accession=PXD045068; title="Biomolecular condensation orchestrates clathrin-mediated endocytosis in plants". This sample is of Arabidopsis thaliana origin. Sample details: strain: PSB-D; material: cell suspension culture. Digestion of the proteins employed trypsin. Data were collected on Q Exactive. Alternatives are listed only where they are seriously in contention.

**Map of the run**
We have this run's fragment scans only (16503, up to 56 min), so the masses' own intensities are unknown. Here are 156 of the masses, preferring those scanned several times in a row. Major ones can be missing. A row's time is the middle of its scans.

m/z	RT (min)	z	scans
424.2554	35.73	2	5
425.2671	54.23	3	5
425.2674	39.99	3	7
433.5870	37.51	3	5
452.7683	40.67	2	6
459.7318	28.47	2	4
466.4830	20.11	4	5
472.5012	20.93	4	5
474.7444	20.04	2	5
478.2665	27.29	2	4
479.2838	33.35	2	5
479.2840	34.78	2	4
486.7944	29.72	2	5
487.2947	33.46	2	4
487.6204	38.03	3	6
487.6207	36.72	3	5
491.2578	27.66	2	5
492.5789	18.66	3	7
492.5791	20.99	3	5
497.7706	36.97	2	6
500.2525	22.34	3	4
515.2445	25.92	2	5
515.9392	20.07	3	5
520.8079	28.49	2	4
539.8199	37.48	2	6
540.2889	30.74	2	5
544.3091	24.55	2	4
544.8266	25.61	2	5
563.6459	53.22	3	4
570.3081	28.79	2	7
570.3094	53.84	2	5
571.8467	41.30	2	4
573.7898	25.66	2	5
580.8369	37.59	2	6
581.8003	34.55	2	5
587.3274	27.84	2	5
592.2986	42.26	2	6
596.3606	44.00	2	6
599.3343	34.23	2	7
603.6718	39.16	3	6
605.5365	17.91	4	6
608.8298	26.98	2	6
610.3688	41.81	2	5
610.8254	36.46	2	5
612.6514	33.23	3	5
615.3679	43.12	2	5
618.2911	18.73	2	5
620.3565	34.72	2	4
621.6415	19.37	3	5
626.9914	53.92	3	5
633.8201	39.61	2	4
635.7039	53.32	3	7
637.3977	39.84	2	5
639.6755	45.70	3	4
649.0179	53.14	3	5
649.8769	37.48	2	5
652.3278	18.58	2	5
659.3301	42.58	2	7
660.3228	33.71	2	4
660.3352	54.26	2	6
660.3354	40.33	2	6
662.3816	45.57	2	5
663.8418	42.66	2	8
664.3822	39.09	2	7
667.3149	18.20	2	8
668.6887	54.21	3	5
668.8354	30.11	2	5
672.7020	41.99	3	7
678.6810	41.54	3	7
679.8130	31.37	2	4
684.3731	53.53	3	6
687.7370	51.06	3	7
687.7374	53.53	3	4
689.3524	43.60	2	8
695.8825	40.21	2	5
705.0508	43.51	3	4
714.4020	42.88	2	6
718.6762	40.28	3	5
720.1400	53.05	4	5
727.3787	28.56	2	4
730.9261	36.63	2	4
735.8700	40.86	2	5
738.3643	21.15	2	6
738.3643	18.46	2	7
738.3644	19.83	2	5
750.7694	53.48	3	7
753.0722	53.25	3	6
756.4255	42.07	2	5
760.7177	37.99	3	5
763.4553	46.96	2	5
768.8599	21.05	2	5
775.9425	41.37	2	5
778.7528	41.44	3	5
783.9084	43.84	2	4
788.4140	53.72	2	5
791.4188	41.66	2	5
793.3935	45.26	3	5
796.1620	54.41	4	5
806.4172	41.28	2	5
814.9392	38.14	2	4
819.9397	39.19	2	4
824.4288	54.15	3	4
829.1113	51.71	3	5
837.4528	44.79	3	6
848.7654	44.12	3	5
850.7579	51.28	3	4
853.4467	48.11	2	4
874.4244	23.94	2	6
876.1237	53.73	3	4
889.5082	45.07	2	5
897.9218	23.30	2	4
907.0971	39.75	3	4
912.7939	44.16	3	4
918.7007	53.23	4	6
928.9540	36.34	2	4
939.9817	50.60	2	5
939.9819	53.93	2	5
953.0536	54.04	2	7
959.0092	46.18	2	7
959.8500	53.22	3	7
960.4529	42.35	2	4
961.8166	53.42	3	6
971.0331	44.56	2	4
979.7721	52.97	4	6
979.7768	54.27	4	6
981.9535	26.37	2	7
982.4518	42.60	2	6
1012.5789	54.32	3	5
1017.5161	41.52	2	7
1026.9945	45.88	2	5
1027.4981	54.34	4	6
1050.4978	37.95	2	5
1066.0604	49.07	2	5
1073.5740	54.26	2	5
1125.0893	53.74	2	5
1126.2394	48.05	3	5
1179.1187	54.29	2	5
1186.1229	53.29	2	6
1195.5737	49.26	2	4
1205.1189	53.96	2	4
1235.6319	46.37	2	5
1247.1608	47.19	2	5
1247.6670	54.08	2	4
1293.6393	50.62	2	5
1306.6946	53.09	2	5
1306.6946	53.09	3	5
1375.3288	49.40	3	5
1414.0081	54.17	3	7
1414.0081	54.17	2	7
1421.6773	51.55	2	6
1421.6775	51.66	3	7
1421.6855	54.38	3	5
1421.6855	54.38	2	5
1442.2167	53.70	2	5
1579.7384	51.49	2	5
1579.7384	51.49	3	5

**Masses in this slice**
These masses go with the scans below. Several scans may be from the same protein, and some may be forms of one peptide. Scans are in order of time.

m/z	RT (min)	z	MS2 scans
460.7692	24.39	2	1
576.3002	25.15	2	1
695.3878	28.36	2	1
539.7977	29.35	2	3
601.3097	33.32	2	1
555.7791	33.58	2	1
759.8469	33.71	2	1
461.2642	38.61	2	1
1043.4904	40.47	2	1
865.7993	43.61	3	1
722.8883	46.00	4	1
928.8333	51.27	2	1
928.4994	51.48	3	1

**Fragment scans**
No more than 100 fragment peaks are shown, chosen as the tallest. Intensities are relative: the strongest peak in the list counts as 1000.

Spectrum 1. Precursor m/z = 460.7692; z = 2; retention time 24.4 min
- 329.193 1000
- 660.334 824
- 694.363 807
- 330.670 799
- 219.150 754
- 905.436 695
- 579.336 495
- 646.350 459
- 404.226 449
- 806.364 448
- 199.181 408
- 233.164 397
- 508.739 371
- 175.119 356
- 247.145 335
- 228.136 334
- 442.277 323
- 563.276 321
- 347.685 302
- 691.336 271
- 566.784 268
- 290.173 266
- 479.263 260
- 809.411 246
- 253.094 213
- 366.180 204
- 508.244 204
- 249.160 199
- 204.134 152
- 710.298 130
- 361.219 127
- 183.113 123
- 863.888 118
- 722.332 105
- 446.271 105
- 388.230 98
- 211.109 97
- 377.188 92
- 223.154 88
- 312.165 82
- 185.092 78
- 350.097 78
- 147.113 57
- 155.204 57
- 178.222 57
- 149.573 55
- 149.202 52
Peptide: ILDHIPGR 0.99
Protein: Alanine aminotransferase 2, mitochondrial (ALAAT2, Q9LDV4)
Interpreted peaks:
mz,ion
175.119,y1
199.181,a2
290.173,y5++
312.165,y3-NH3
329.193,y3
347.685,y6++
366.180,int(LDH)
404.226,y7++
442.277,y4
479.263,b4
579.336,y5
694.363,y6

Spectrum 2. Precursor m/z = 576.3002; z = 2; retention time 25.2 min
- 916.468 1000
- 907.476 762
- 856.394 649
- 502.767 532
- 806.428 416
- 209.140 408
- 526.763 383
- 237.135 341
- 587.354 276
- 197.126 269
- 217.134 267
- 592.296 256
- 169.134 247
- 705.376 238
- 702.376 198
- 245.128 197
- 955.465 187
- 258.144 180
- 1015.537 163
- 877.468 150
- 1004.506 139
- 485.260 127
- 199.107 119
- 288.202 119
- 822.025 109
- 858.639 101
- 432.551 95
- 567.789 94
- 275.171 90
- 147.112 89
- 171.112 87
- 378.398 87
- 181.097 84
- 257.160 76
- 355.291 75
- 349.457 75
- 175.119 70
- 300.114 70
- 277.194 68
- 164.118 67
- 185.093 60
Peptide: FPTTLTSEQK 0.99
Protein: At2g20550 (At2g20550, Q9SIL4)
Interpreted peaks:
mz,ion
147.112,y1
217.134,a2
245.128,b2
257.160,y2-H2O
258.144,y2-NH3
275.171,y2
502.767,y9++
567.789,p-NH3++
592.296,y5
705.376,y6
806.428,y7
907.476,y8

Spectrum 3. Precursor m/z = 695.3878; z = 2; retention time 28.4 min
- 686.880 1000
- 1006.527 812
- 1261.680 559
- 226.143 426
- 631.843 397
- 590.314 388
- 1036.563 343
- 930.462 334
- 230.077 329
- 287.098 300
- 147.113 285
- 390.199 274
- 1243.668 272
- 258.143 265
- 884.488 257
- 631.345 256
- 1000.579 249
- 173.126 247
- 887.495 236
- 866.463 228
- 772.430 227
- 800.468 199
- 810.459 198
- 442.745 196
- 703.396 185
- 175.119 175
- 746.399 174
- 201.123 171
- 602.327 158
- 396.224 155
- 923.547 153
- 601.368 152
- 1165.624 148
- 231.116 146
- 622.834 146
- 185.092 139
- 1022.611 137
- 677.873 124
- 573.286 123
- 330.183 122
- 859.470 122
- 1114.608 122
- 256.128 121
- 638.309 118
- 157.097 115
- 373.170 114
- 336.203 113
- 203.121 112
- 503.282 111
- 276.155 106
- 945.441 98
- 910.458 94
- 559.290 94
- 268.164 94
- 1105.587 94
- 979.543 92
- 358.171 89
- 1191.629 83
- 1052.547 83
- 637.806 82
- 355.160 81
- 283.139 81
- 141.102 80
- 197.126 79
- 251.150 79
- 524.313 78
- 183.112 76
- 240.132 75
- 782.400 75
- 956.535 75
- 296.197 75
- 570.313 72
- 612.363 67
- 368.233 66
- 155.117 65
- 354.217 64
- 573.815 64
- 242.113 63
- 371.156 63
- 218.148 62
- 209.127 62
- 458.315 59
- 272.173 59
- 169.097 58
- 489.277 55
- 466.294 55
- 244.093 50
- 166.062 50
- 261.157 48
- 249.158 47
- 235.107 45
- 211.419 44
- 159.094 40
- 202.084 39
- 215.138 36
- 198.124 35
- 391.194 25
Peptide: KPQGLYISLNEK 0.99
Protein: NADP-dependent malic enzyme 2 (NADP-ME2, Q9LYG3)
Interpreted peaks:
mz,ion
147.113,y1
209.127,b2-NH3
258.143,y2-H2O
276.155,y2
283.139,int(PQG)
336.203,b3-H2O
354.217,b3
373.170,y3-NH3
390.199,y3
396.224,int(PQGL)
503.282,y4
524.313,b5
559.290,int(PQGLY)
573.286,y5-NH3
573.815,y10-H2O++
590.314,y5
622.834,y11-NH3++
631.345,y11++
631.843,y11++ iso1
686.880,p-NH3++
703.396,y6
800.468,b7
866.463,y7
887.495,b8
979.543,y8
1000.579,b9
1036.563,y9
1114.608,b10
1243.668,b11
1261.680,y11

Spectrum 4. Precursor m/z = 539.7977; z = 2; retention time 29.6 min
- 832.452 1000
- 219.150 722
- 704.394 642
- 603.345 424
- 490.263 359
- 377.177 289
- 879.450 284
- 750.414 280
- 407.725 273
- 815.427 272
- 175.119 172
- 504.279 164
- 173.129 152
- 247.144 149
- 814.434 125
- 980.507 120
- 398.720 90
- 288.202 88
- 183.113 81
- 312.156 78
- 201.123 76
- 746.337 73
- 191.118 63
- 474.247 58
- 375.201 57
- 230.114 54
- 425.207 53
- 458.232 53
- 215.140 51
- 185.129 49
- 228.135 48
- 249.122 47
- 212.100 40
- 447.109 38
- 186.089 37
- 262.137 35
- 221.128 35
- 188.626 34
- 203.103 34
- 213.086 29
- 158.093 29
Peptide: FVQTLLSDR 0.99
Protein: Calmodulin-binding transcription activator 4 (CAMTA4, Q9FYG2)
Interpreted peaks:
mz,ion
158.093,y1-NH3
175.119,y1
215.140,int(TL)
219.150,a2
228.135,int(VQ)
230.114,int(QT)
247.144,b2
375.201,b3
377.177,y3
407.725,y7-H2O++
490.263,y4
603.345,y5
704.394,y6
814.434,y7-H2O
815.427,y7-NH3
832.452,y7
Apparently also in the isolation window: VTEFVSELR (2+), giving b2 201.123, y2 288.202, y4 504.279, y6 750.414, y7 879.450, y8 980.507

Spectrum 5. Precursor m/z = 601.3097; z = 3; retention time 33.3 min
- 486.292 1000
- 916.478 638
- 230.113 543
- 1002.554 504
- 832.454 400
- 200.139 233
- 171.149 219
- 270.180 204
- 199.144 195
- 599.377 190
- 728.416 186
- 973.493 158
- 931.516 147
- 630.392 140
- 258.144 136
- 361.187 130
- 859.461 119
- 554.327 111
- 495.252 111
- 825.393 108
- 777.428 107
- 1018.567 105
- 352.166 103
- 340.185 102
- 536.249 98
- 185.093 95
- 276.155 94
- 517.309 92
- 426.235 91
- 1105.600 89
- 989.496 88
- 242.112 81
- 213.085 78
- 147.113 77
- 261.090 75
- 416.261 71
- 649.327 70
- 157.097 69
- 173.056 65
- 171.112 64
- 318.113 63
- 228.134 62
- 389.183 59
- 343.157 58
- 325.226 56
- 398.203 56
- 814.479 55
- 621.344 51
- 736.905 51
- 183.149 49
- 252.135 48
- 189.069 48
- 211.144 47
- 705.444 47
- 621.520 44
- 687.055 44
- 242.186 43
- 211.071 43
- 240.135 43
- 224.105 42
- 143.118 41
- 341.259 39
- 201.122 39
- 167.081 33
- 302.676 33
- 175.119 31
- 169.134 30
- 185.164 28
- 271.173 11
Peptide: unknown
Several fragments fit a peptide of similar m/z: GDLGMEIPIEK (2+), giving y1 147.113, b2 173.056, y2 276.155, y4 486.292, y5 599.377, y6 728.416, y7 859.461, y8 916.478

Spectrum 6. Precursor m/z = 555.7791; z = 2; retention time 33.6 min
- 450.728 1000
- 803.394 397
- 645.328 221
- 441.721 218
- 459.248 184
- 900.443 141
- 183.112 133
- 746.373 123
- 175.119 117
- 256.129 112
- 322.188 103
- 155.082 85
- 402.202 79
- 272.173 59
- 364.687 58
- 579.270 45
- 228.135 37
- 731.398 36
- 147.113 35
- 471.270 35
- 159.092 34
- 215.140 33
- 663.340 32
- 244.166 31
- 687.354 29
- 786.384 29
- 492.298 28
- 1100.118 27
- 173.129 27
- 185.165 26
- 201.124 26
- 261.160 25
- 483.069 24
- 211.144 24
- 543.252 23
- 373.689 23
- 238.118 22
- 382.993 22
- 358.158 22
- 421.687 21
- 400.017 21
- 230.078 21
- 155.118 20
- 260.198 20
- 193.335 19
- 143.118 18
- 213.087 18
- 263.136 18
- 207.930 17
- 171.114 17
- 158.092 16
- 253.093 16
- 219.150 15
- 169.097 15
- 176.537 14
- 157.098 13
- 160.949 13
Peptide: (pyro)-QVPGTWHFR 0.99
Protein: Alanine aminotransferase 2, mitochondrial (ALAAT2, Q9LDV4) (or a close relative)
Interpreted peaks:
mz,ion
155.082,int(PG)
158.092,y1-NH3
159.092,imm(W)
175.119,y1
183.112,a2
238.118,int(PGT-H2O)
256.129,int(PGT)
322.188,y2
364.687,y5-H2O++
373.689,y5++
402.202,y6++
441.721,y7-H2O++
450.728,y7++
459.248,y3
579.270,int(PGTWH)
645.328,y4
746.373,y5
803.394,y6
900.443,y7

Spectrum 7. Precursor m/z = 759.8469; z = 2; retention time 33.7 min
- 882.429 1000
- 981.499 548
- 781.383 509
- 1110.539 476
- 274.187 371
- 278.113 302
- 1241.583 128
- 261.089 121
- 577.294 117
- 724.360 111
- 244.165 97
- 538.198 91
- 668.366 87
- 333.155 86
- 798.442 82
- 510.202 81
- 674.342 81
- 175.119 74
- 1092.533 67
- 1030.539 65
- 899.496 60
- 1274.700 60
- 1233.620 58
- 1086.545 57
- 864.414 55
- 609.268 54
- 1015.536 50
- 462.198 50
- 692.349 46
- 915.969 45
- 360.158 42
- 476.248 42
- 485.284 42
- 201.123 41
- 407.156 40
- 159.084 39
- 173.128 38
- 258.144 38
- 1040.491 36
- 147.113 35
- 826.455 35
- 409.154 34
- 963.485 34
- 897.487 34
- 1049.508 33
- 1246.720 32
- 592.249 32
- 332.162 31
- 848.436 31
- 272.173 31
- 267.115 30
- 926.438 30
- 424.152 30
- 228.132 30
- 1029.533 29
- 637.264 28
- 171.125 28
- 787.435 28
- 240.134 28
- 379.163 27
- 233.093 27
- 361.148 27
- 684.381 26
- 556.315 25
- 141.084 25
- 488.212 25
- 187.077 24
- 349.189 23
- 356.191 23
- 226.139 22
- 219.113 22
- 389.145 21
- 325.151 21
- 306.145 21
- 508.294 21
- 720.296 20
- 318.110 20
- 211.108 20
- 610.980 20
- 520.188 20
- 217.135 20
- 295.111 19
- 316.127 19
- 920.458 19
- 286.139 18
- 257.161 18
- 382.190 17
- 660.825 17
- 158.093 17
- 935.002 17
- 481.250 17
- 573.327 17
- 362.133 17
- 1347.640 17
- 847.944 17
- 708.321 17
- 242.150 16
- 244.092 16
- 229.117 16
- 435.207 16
Peptide: GGYMEVTGFTSDVR 0.99
Protein: Alanine aminotransferase 2, mitochondrial (ALAAT2, Q9LDV4) (or a close relative)
Interpreted peaks:
mz,ion
158.093,y1-NH3
173.128,int(VT-CO)
175.119,y1
201.123,int(VT)
211.108,int(EV-H2O)
229.117,int(EV)
233.093,int(ME-CO)
240.134,int(VTG-H2O)
257.161,y2-NH3
258.144,int(VTG)
261.089,int(ME)
267.115,int(YM-CO)
274.187,y2
278.113,b3
295.111,int(YM)
306.145,int(TGF)
360.158,int(MEV)
382.190,y7-H2O++
409.154,b4
424.152,int(YME)
476.248,y4
510.202,a5
520.188,b5-H2O
538.198,b5
577.294,y5
609.268,a6
637.264,b6
720.296,b7-H2O
724.360,y6
781.383,y7
864.414,y8-H2O
882.429,y8
963.485,y9-H2O
981.499,y9
1092.533,y10-H2O
1110.539,y10
1241.583,y11

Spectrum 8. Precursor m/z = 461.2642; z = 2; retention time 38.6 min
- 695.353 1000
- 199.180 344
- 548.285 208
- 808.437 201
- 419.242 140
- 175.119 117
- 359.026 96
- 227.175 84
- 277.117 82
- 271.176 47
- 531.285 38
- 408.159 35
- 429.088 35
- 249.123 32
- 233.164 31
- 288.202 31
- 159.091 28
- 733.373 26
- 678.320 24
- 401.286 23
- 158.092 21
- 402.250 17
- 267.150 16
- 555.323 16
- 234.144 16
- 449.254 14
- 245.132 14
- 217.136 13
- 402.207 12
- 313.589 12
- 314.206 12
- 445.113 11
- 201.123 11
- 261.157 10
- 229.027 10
Peptide: ILSSM(ox)AKR 0.90; or LLNKDYR 0.05
Protein: Alanine aminotransferase 2, mitochondrial (ALAAT2, Q9LDV4)
Interpreted peaks under the best match:
mz,ion
158.092,y1-NH3
175.119,y1
199.180,a2
201.123,int(LS)
227.175,b2
314.206,b3
678.320,y6-NH3
695.353,y6
808.437,y7

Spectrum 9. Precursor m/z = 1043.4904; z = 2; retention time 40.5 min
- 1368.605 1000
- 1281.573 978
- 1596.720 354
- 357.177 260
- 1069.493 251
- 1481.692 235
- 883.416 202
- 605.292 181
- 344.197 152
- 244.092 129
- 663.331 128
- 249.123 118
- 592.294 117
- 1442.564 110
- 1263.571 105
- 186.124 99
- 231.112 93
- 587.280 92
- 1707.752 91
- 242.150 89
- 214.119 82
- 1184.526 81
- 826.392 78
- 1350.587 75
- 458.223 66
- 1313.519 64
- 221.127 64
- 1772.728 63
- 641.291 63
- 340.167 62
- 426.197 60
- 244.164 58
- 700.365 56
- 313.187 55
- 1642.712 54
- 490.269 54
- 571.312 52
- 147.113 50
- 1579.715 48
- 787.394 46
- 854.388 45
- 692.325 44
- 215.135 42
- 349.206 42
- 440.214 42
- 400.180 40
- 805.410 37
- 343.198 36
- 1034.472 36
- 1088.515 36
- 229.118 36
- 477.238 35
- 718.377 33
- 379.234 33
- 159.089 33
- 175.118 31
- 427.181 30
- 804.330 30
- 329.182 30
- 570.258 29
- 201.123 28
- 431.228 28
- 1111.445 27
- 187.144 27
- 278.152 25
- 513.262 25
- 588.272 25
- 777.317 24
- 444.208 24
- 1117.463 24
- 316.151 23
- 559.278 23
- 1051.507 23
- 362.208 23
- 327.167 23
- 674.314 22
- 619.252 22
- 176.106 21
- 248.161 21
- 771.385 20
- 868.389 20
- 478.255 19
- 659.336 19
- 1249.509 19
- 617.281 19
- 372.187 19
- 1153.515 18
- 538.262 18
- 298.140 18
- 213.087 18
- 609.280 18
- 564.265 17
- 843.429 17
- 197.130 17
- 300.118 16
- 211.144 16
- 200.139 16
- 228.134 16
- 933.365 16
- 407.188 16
Peptide: FTIQDISPDWGYANETTK 0.99
Protein: Calmodulin-binding transcription activator 4 (CAMTA4, Q9FYG2)
Interpreted peaks:
mz,ion
147.113,y1
159.089,imm(W)
201.123,int(IS)
213.087,int(PD)
221.127,a2
229.118,int(DI)
231.112,b2-H2O
242.150,int(IQ)
244.092,int(QD)
248.161,y2
249.123,b2
298.140,int(DIS-H2O)
300.118,int(SPD)
316.151,int(DIS)
343.198,int(TIQ)
344.197,b3-H2O
349.206,y3
357.177,int(IQD)
362.208,b3
444.208,int(QDIS)
458.223,int(TIQD)
478.255,y4
490.269,b4
587.280,b5-H2O
588.272,b5-NH3
592.294,y5
605.292,b5
619.252,int(PDWGY)
641.291,y11++
663.331,y6
700.365,b6-H2O
718.377,b6
787.394,b7-H2O
805.410,b7
826.392,y7
883.416,y8
1069.493,y9
1184.526,y10
1263.571,y11-H2O
1281.573,y11
1350.587,y12-H2O
1368.605,y12
1481.692,y13
1596.720,y14
1707.752,y15-NH3

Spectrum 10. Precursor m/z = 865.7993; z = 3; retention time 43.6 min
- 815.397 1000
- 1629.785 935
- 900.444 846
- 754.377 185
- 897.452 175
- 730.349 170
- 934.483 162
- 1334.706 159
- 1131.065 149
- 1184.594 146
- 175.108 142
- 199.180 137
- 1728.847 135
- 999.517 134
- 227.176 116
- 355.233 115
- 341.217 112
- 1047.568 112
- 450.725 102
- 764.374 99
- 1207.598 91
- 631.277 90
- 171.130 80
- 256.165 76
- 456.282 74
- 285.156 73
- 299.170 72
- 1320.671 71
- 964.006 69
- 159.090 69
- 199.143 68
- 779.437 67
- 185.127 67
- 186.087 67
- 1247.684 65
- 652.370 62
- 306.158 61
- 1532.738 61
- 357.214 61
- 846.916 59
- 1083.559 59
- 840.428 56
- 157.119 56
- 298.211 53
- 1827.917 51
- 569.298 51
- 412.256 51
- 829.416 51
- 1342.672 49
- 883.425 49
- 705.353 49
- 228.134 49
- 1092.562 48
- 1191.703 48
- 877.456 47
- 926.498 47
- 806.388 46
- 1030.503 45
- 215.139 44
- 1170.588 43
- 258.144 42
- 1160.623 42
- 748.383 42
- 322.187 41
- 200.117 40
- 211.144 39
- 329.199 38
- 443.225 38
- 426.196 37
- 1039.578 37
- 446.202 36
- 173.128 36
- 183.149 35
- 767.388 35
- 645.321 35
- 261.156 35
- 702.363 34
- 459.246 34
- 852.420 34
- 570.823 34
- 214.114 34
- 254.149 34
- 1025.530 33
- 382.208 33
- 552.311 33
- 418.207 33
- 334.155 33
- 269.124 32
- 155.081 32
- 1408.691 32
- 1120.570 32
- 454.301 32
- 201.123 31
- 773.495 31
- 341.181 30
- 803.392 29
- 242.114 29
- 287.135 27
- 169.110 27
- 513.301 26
Against scan 6, this peptide measures about 1484.83 Da heavier. Shared peaks include that scan's y2, y3, y4, y6, y7 and y7++.
Peptide: LLNATGVVVVPGSGFGQVPGTWHFR 0.99
Protein: Alanine aminotransferase 2, mitochondrial (ALAAT2, Q9LDV4)
Interpreted peaks:
mz,ion
155.081,int(PG)
159.090,imm(W)
186.087,int(NA)
199.143,int(VV)
199.180,a2
227.176,b2
228.134,int(LN)
242.114,int(PGS)
254.149,int(VPG)
256.165,int(GVV)
258.144,int(TGV)
269.124,int(NAT-H2O)
287.135,int(NAT)
298.211,int(VVV)
299.170,int(LNA)
322.187,y2
341.181,int(VPGS)
341.217,b3
355.233,int(GVVV)
357.214,int(TGVV)
382.208,int(GQVP)
412.256,b4
446.202,int(PGSGF)
450.725,y7++
459.246,y3
513.301,b5
552.311,b6-H2O
645.321,y4
652.370,b7-NH3
803.392,y6
806.388,y15-H2O++
815.397,y15++
883.425,y7-NH3
900.444,y7
964.006,y18++
999.517,y8
1083.559,y21-H2O++
1092.562,y21++
1184.594,y10
1247.684,b14-NH3
1532.738,y14
1629.785,y15
1728.847,y16
1827.917,y17
Apparently also in the isolation window: AVNISSLLGISTDTVNK (2+), giving y2 261.156, b3 285.156, y7 764.374, y8 877.456, y9 934.483, y10 1047.568, y13 1334.706

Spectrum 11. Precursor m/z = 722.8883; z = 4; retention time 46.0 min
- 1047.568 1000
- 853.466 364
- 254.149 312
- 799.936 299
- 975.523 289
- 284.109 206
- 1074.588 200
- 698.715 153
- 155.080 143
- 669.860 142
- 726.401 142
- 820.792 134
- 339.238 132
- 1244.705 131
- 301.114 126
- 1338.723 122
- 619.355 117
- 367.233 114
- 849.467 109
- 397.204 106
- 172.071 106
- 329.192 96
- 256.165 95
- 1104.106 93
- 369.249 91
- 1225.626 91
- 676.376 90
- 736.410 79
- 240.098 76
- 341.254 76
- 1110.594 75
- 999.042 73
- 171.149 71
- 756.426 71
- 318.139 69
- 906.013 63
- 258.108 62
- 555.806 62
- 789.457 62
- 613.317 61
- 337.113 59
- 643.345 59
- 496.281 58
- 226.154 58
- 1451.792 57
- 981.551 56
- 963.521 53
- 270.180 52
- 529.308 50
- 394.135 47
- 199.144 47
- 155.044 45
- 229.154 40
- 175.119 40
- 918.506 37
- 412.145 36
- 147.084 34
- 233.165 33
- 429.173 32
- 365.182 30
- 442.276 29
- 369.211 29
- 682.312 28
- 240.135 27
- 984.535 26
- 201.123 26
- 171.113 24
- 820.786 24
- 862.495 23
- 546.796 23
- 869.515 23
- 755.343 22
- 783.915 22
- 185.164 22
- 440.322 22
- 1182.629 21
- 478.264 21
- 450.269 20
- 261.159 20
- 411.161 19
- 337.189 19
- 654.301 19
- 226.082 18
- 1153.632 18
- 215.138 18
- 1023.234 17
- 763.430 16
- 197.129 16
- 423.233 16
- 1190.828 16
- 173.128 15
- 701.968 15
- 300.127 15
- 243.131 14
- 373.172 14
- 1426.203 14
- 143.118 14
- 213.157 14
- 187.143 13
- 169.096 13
Peptide: GNEQPGVIPADLVFIIDEKPHPVFTR 0.99
Protein: At2g20550 (At2g20550, Q9SIL4)
Interpreted peaks:
mz,ion
155.044,b2-NH3
155.080,int(PG)
169.096,int(PA)
172.071,b2
175.119,y1
185.164,int(VI-CO)
197.129,int(PV)
213.157,int(VI)
226.154,int(KP)
233.165,int(FI-CO)
240.098,int(EQ-H2O)
254.149,int(PGV)
258.108,int(EQ)
261.159,int(FI)
270.180,int(GVI)
301.114,b3
367.233,int(PGVI)
373.172,int(DEK)
397.204,int(IPAD)
411.161,b4-H2O
412.145,b4-NH3
423.233,y3
429.173,b4
546.796,y9-H2O++
555.806,y9++
613.317,y10++
619.355,y5
643.345,int(PADLVF)
669.860,y11++
682.312,b7
698.715,y18+++
726.401,y12++
736.410,y19+++
799.936,y13++
820.792,y22+++
849.467,y14++
853.466,y7
906.013,y15++
963.521,y16++
981.551,y8
999.042,y17++
1047.568,y18++
1104.106,y19++
1110.594,y9
1225.626,y10
1338.723,y11
1451.792,y12
Apparently also in the isolation window: VVGLVGELFSLPGR (2+), giving b2 199.144, b3 256.165, y3 329.192, b4 369.249, y4 442.276, y5 529.308, y6 676.376, y7 789.457, y8 918.506, y9 975.523, y10 1074.588

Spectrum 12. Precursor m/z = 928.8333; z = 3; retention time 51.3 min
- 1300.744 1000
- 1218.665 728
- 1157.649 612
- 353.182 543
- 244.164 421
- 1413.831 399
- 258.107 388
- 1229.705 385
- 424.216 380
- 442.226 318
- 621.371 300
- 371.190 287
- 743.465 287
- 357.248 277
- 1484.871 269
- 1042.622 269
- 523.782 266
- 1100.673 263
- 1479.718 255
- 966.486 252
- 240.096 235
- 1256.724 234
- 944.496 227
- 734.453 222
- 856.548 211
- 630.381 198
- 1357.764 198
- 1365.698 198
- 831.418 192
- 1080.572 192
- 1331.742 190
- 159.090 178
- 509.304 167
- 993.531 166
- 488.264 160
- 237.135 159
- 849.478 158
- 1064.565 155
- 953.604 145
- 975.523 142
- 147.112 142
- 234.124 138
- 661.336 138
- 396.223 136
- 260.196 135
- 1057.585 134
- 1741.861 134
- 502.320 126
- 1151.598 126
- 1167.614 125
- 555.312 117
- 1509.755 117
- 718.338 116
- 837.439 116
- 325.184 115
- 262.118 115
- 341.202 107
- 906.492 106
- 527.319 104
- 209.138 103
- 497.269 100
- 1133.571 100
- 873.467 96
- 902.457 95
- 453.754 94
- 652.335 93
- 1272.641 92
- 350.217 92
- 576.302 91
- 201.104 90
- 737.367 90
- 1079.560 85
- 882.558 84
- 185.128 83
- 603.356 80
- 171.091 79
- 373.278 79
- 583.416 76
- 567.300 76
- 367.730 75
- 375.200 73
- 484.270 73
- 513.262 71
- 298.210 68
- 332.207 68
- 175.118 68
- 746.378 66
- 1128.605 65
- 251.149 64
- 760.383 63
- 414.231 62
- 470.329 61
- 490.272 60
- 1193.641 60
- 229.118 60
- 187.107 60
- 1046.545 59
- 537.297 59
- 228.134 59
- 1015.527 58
Peptide: HVIGTIIDGSASSTSTVDWLLQELLK as its M+1 isotope 0.99
Protein: Calmodulin-binding transcription activator 4 (CAMTA4, Q9FYG2)
Interpreted peaks:
mz,ion
147.112,y1
159.090,imm(W)
209.138,a2
237.135,b2
260.196,y2
332.207,b3-H2O
350.217,b3
353.182,int(LQE-H2O)
367.730,b7++
371.190,int(LQE)
373.278,y3
453.754,b9++
488.264,b10-H2O++
490.272,b5-H2O
497.269,b10++
502.320,y4
523.782,b11-H2O++
567.300,b12-H2O++
576.302,b12++
603.356,b6-H2O
621.371,b6
630.381,y5
661.336,b14-H2O++
734.453,b7
743.465,y6
849.478,b8
856.548,y7
906.492,b9
975.523,b10-H2O
993.531,b10
1042.622,y8
1046.545,b11-H2O
1064.565,b11
1151.598,b12
1157.649,y9
1256.724,y10
1357.764,y11
1509.755,b16-H2O
1741.861,b18

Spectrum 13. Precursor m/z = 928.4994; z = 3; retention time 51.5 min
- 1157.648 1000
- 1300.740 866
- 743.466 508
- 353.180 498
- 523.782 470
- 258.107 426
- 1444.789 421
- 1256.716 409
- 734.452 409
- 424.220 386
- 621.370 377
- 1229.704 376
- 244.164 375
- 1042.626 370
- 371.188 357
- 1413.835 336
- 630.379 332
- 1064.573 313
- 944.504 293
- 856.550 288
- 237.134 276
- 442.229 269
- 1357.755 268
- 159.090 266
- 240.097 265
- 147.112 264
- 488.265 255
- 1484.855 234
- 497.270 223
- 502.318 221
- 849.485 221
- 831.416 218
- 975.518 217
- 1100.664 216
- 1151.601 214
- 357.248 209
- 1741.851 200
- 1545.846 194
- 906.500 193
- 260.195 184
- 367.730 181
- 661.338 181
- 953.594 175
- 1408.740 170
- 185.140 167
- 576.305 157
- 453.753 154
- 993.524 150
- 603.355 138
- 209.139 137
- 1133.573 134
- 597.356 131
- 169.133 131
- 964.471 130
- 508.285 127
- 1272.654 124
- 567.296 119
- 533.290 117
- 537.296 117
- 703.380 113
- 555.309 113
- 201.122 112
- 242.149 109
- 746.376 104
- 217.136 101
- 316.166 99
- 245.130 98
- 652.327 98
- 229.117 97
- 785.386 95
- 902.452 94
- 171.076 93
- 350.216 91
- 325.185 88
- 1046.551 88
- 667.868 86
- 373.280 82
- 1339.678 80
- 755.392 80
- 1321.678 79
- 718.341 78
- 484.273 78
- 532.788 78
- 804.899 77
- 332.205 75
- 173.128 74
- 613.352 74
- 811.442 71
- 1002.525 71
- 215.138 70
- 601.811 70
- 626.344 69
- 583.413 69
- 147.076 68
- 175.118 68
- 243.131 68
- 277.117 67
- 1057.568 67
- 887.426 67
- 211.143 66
Peptide: HVIGTIIDGSASSTSTVDWLLQELLK 0.99
Protein: Calmodulin-binding transcription activator 4 (CAMTA4, Q9FYG2)
Interpreted peaks:
mz,ion
147.112,y1
159.090,imm(W)
173.128,int(TV-CO)
201.122,int(TV)
209.139,a2
215.138,int(TI)
229.117,int(ID)
237.134,b2
240.097,int(QE-H2O)
242.149,int(LQ)
243.131,int(EL)
258.107,int(QE)
260.195,y2
332.205,b3-H2O
350.216,b3
353.180,int(LQE-H2O)
367.730,b7++
371.188,int(LQE)
373.280,y3
453.753,b9++
484.273,int(LLQE)
488.265,b10-H2O++
497.270,b10++
502.318,y4
508.285,b5
523.782,b11-H2O++
532.788,b11++
567.296,b12-H2O++
576.305,b12++
603.355,b6-H2O
613.352,y5-NH3
621.370,b6
630.379,y5
661.338,b14-H2O++
734.452,b7
743.466,y6
849.485,b8
856.550,y7
906.500,b9
964.471,b19++
975.518,b10-H2O
993.524,b10
1042.626,y8
1046.551,b11-H2O
1064.573,b11
1151.601,b12
1157.648,y9
1256.716,y10
1321.678,b14-H2O
1339.678,b14
1357.755,y11
1444.789,y12
1545.846,y13
1741.851,b18

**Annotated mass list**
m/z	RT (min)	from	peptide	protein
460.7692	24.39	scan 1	ILDHIPGR	ALAAT2
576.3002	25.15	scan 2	FPTTLTSEQK	At2g20550 (Q9SIL4)
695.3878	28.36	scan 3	KPQGLYISLNEK	NADP-ME2
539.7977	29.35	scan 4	FVQTLLSDR	CAMTA4
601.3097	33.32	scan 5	not assigned	-
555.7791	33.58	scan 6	(pyro)-QVPGTWHFR	ALAAT2 (or a close relative)
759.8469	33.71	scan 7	GGYMEVTGFTSDVR	ALAAT2 (or a close relative)
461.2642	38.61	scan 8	ILSSM(ox)AKR	ALAAT2
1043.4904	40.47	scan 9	FTIQDISPDWGYANETTK	CAMTA4
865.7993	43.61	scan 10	LLNATGVVVVPGSGFGQVPGTWHFR	ALAAT2
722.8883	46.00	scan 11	GNEQPGVIPADLVFIIDEKPHPVFTR	At2g20550 (Q9SIL4)
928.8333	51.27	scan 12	HVIGTIIDGSASSTSTVDWLLQELLK as its M+1 isotope	CAMTA4
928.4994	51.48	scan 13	HVIGTIIDGSASSTSTVDWLLQELLK	CAMTA4

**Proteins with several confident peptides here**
- Scans 1, 6, 7, 8 and 10: 5 peptides of Alanine aminotransferase 2, mitochondrial (ALAAT2, Q9LDV4). These scans cover residues 158-165, 367-380, 425-432 and 486-510 of its 540 residues. 2 of the peptides could also come from a close relative.
- Scans 2 and 11: 2 peptides of At2g20550 (At2g20550, Q9SIL4). These scans cover residues 169-194 and 267-276 of its 284 residues.
- Scans 4, 9, 12 and 13: 3 peptides of Calmodulin-binding transcription activator 4 (CAMTA4, Q9FYG2). These scans cover residues 446-463, 562-570 and 598-623 of its 1016 residues.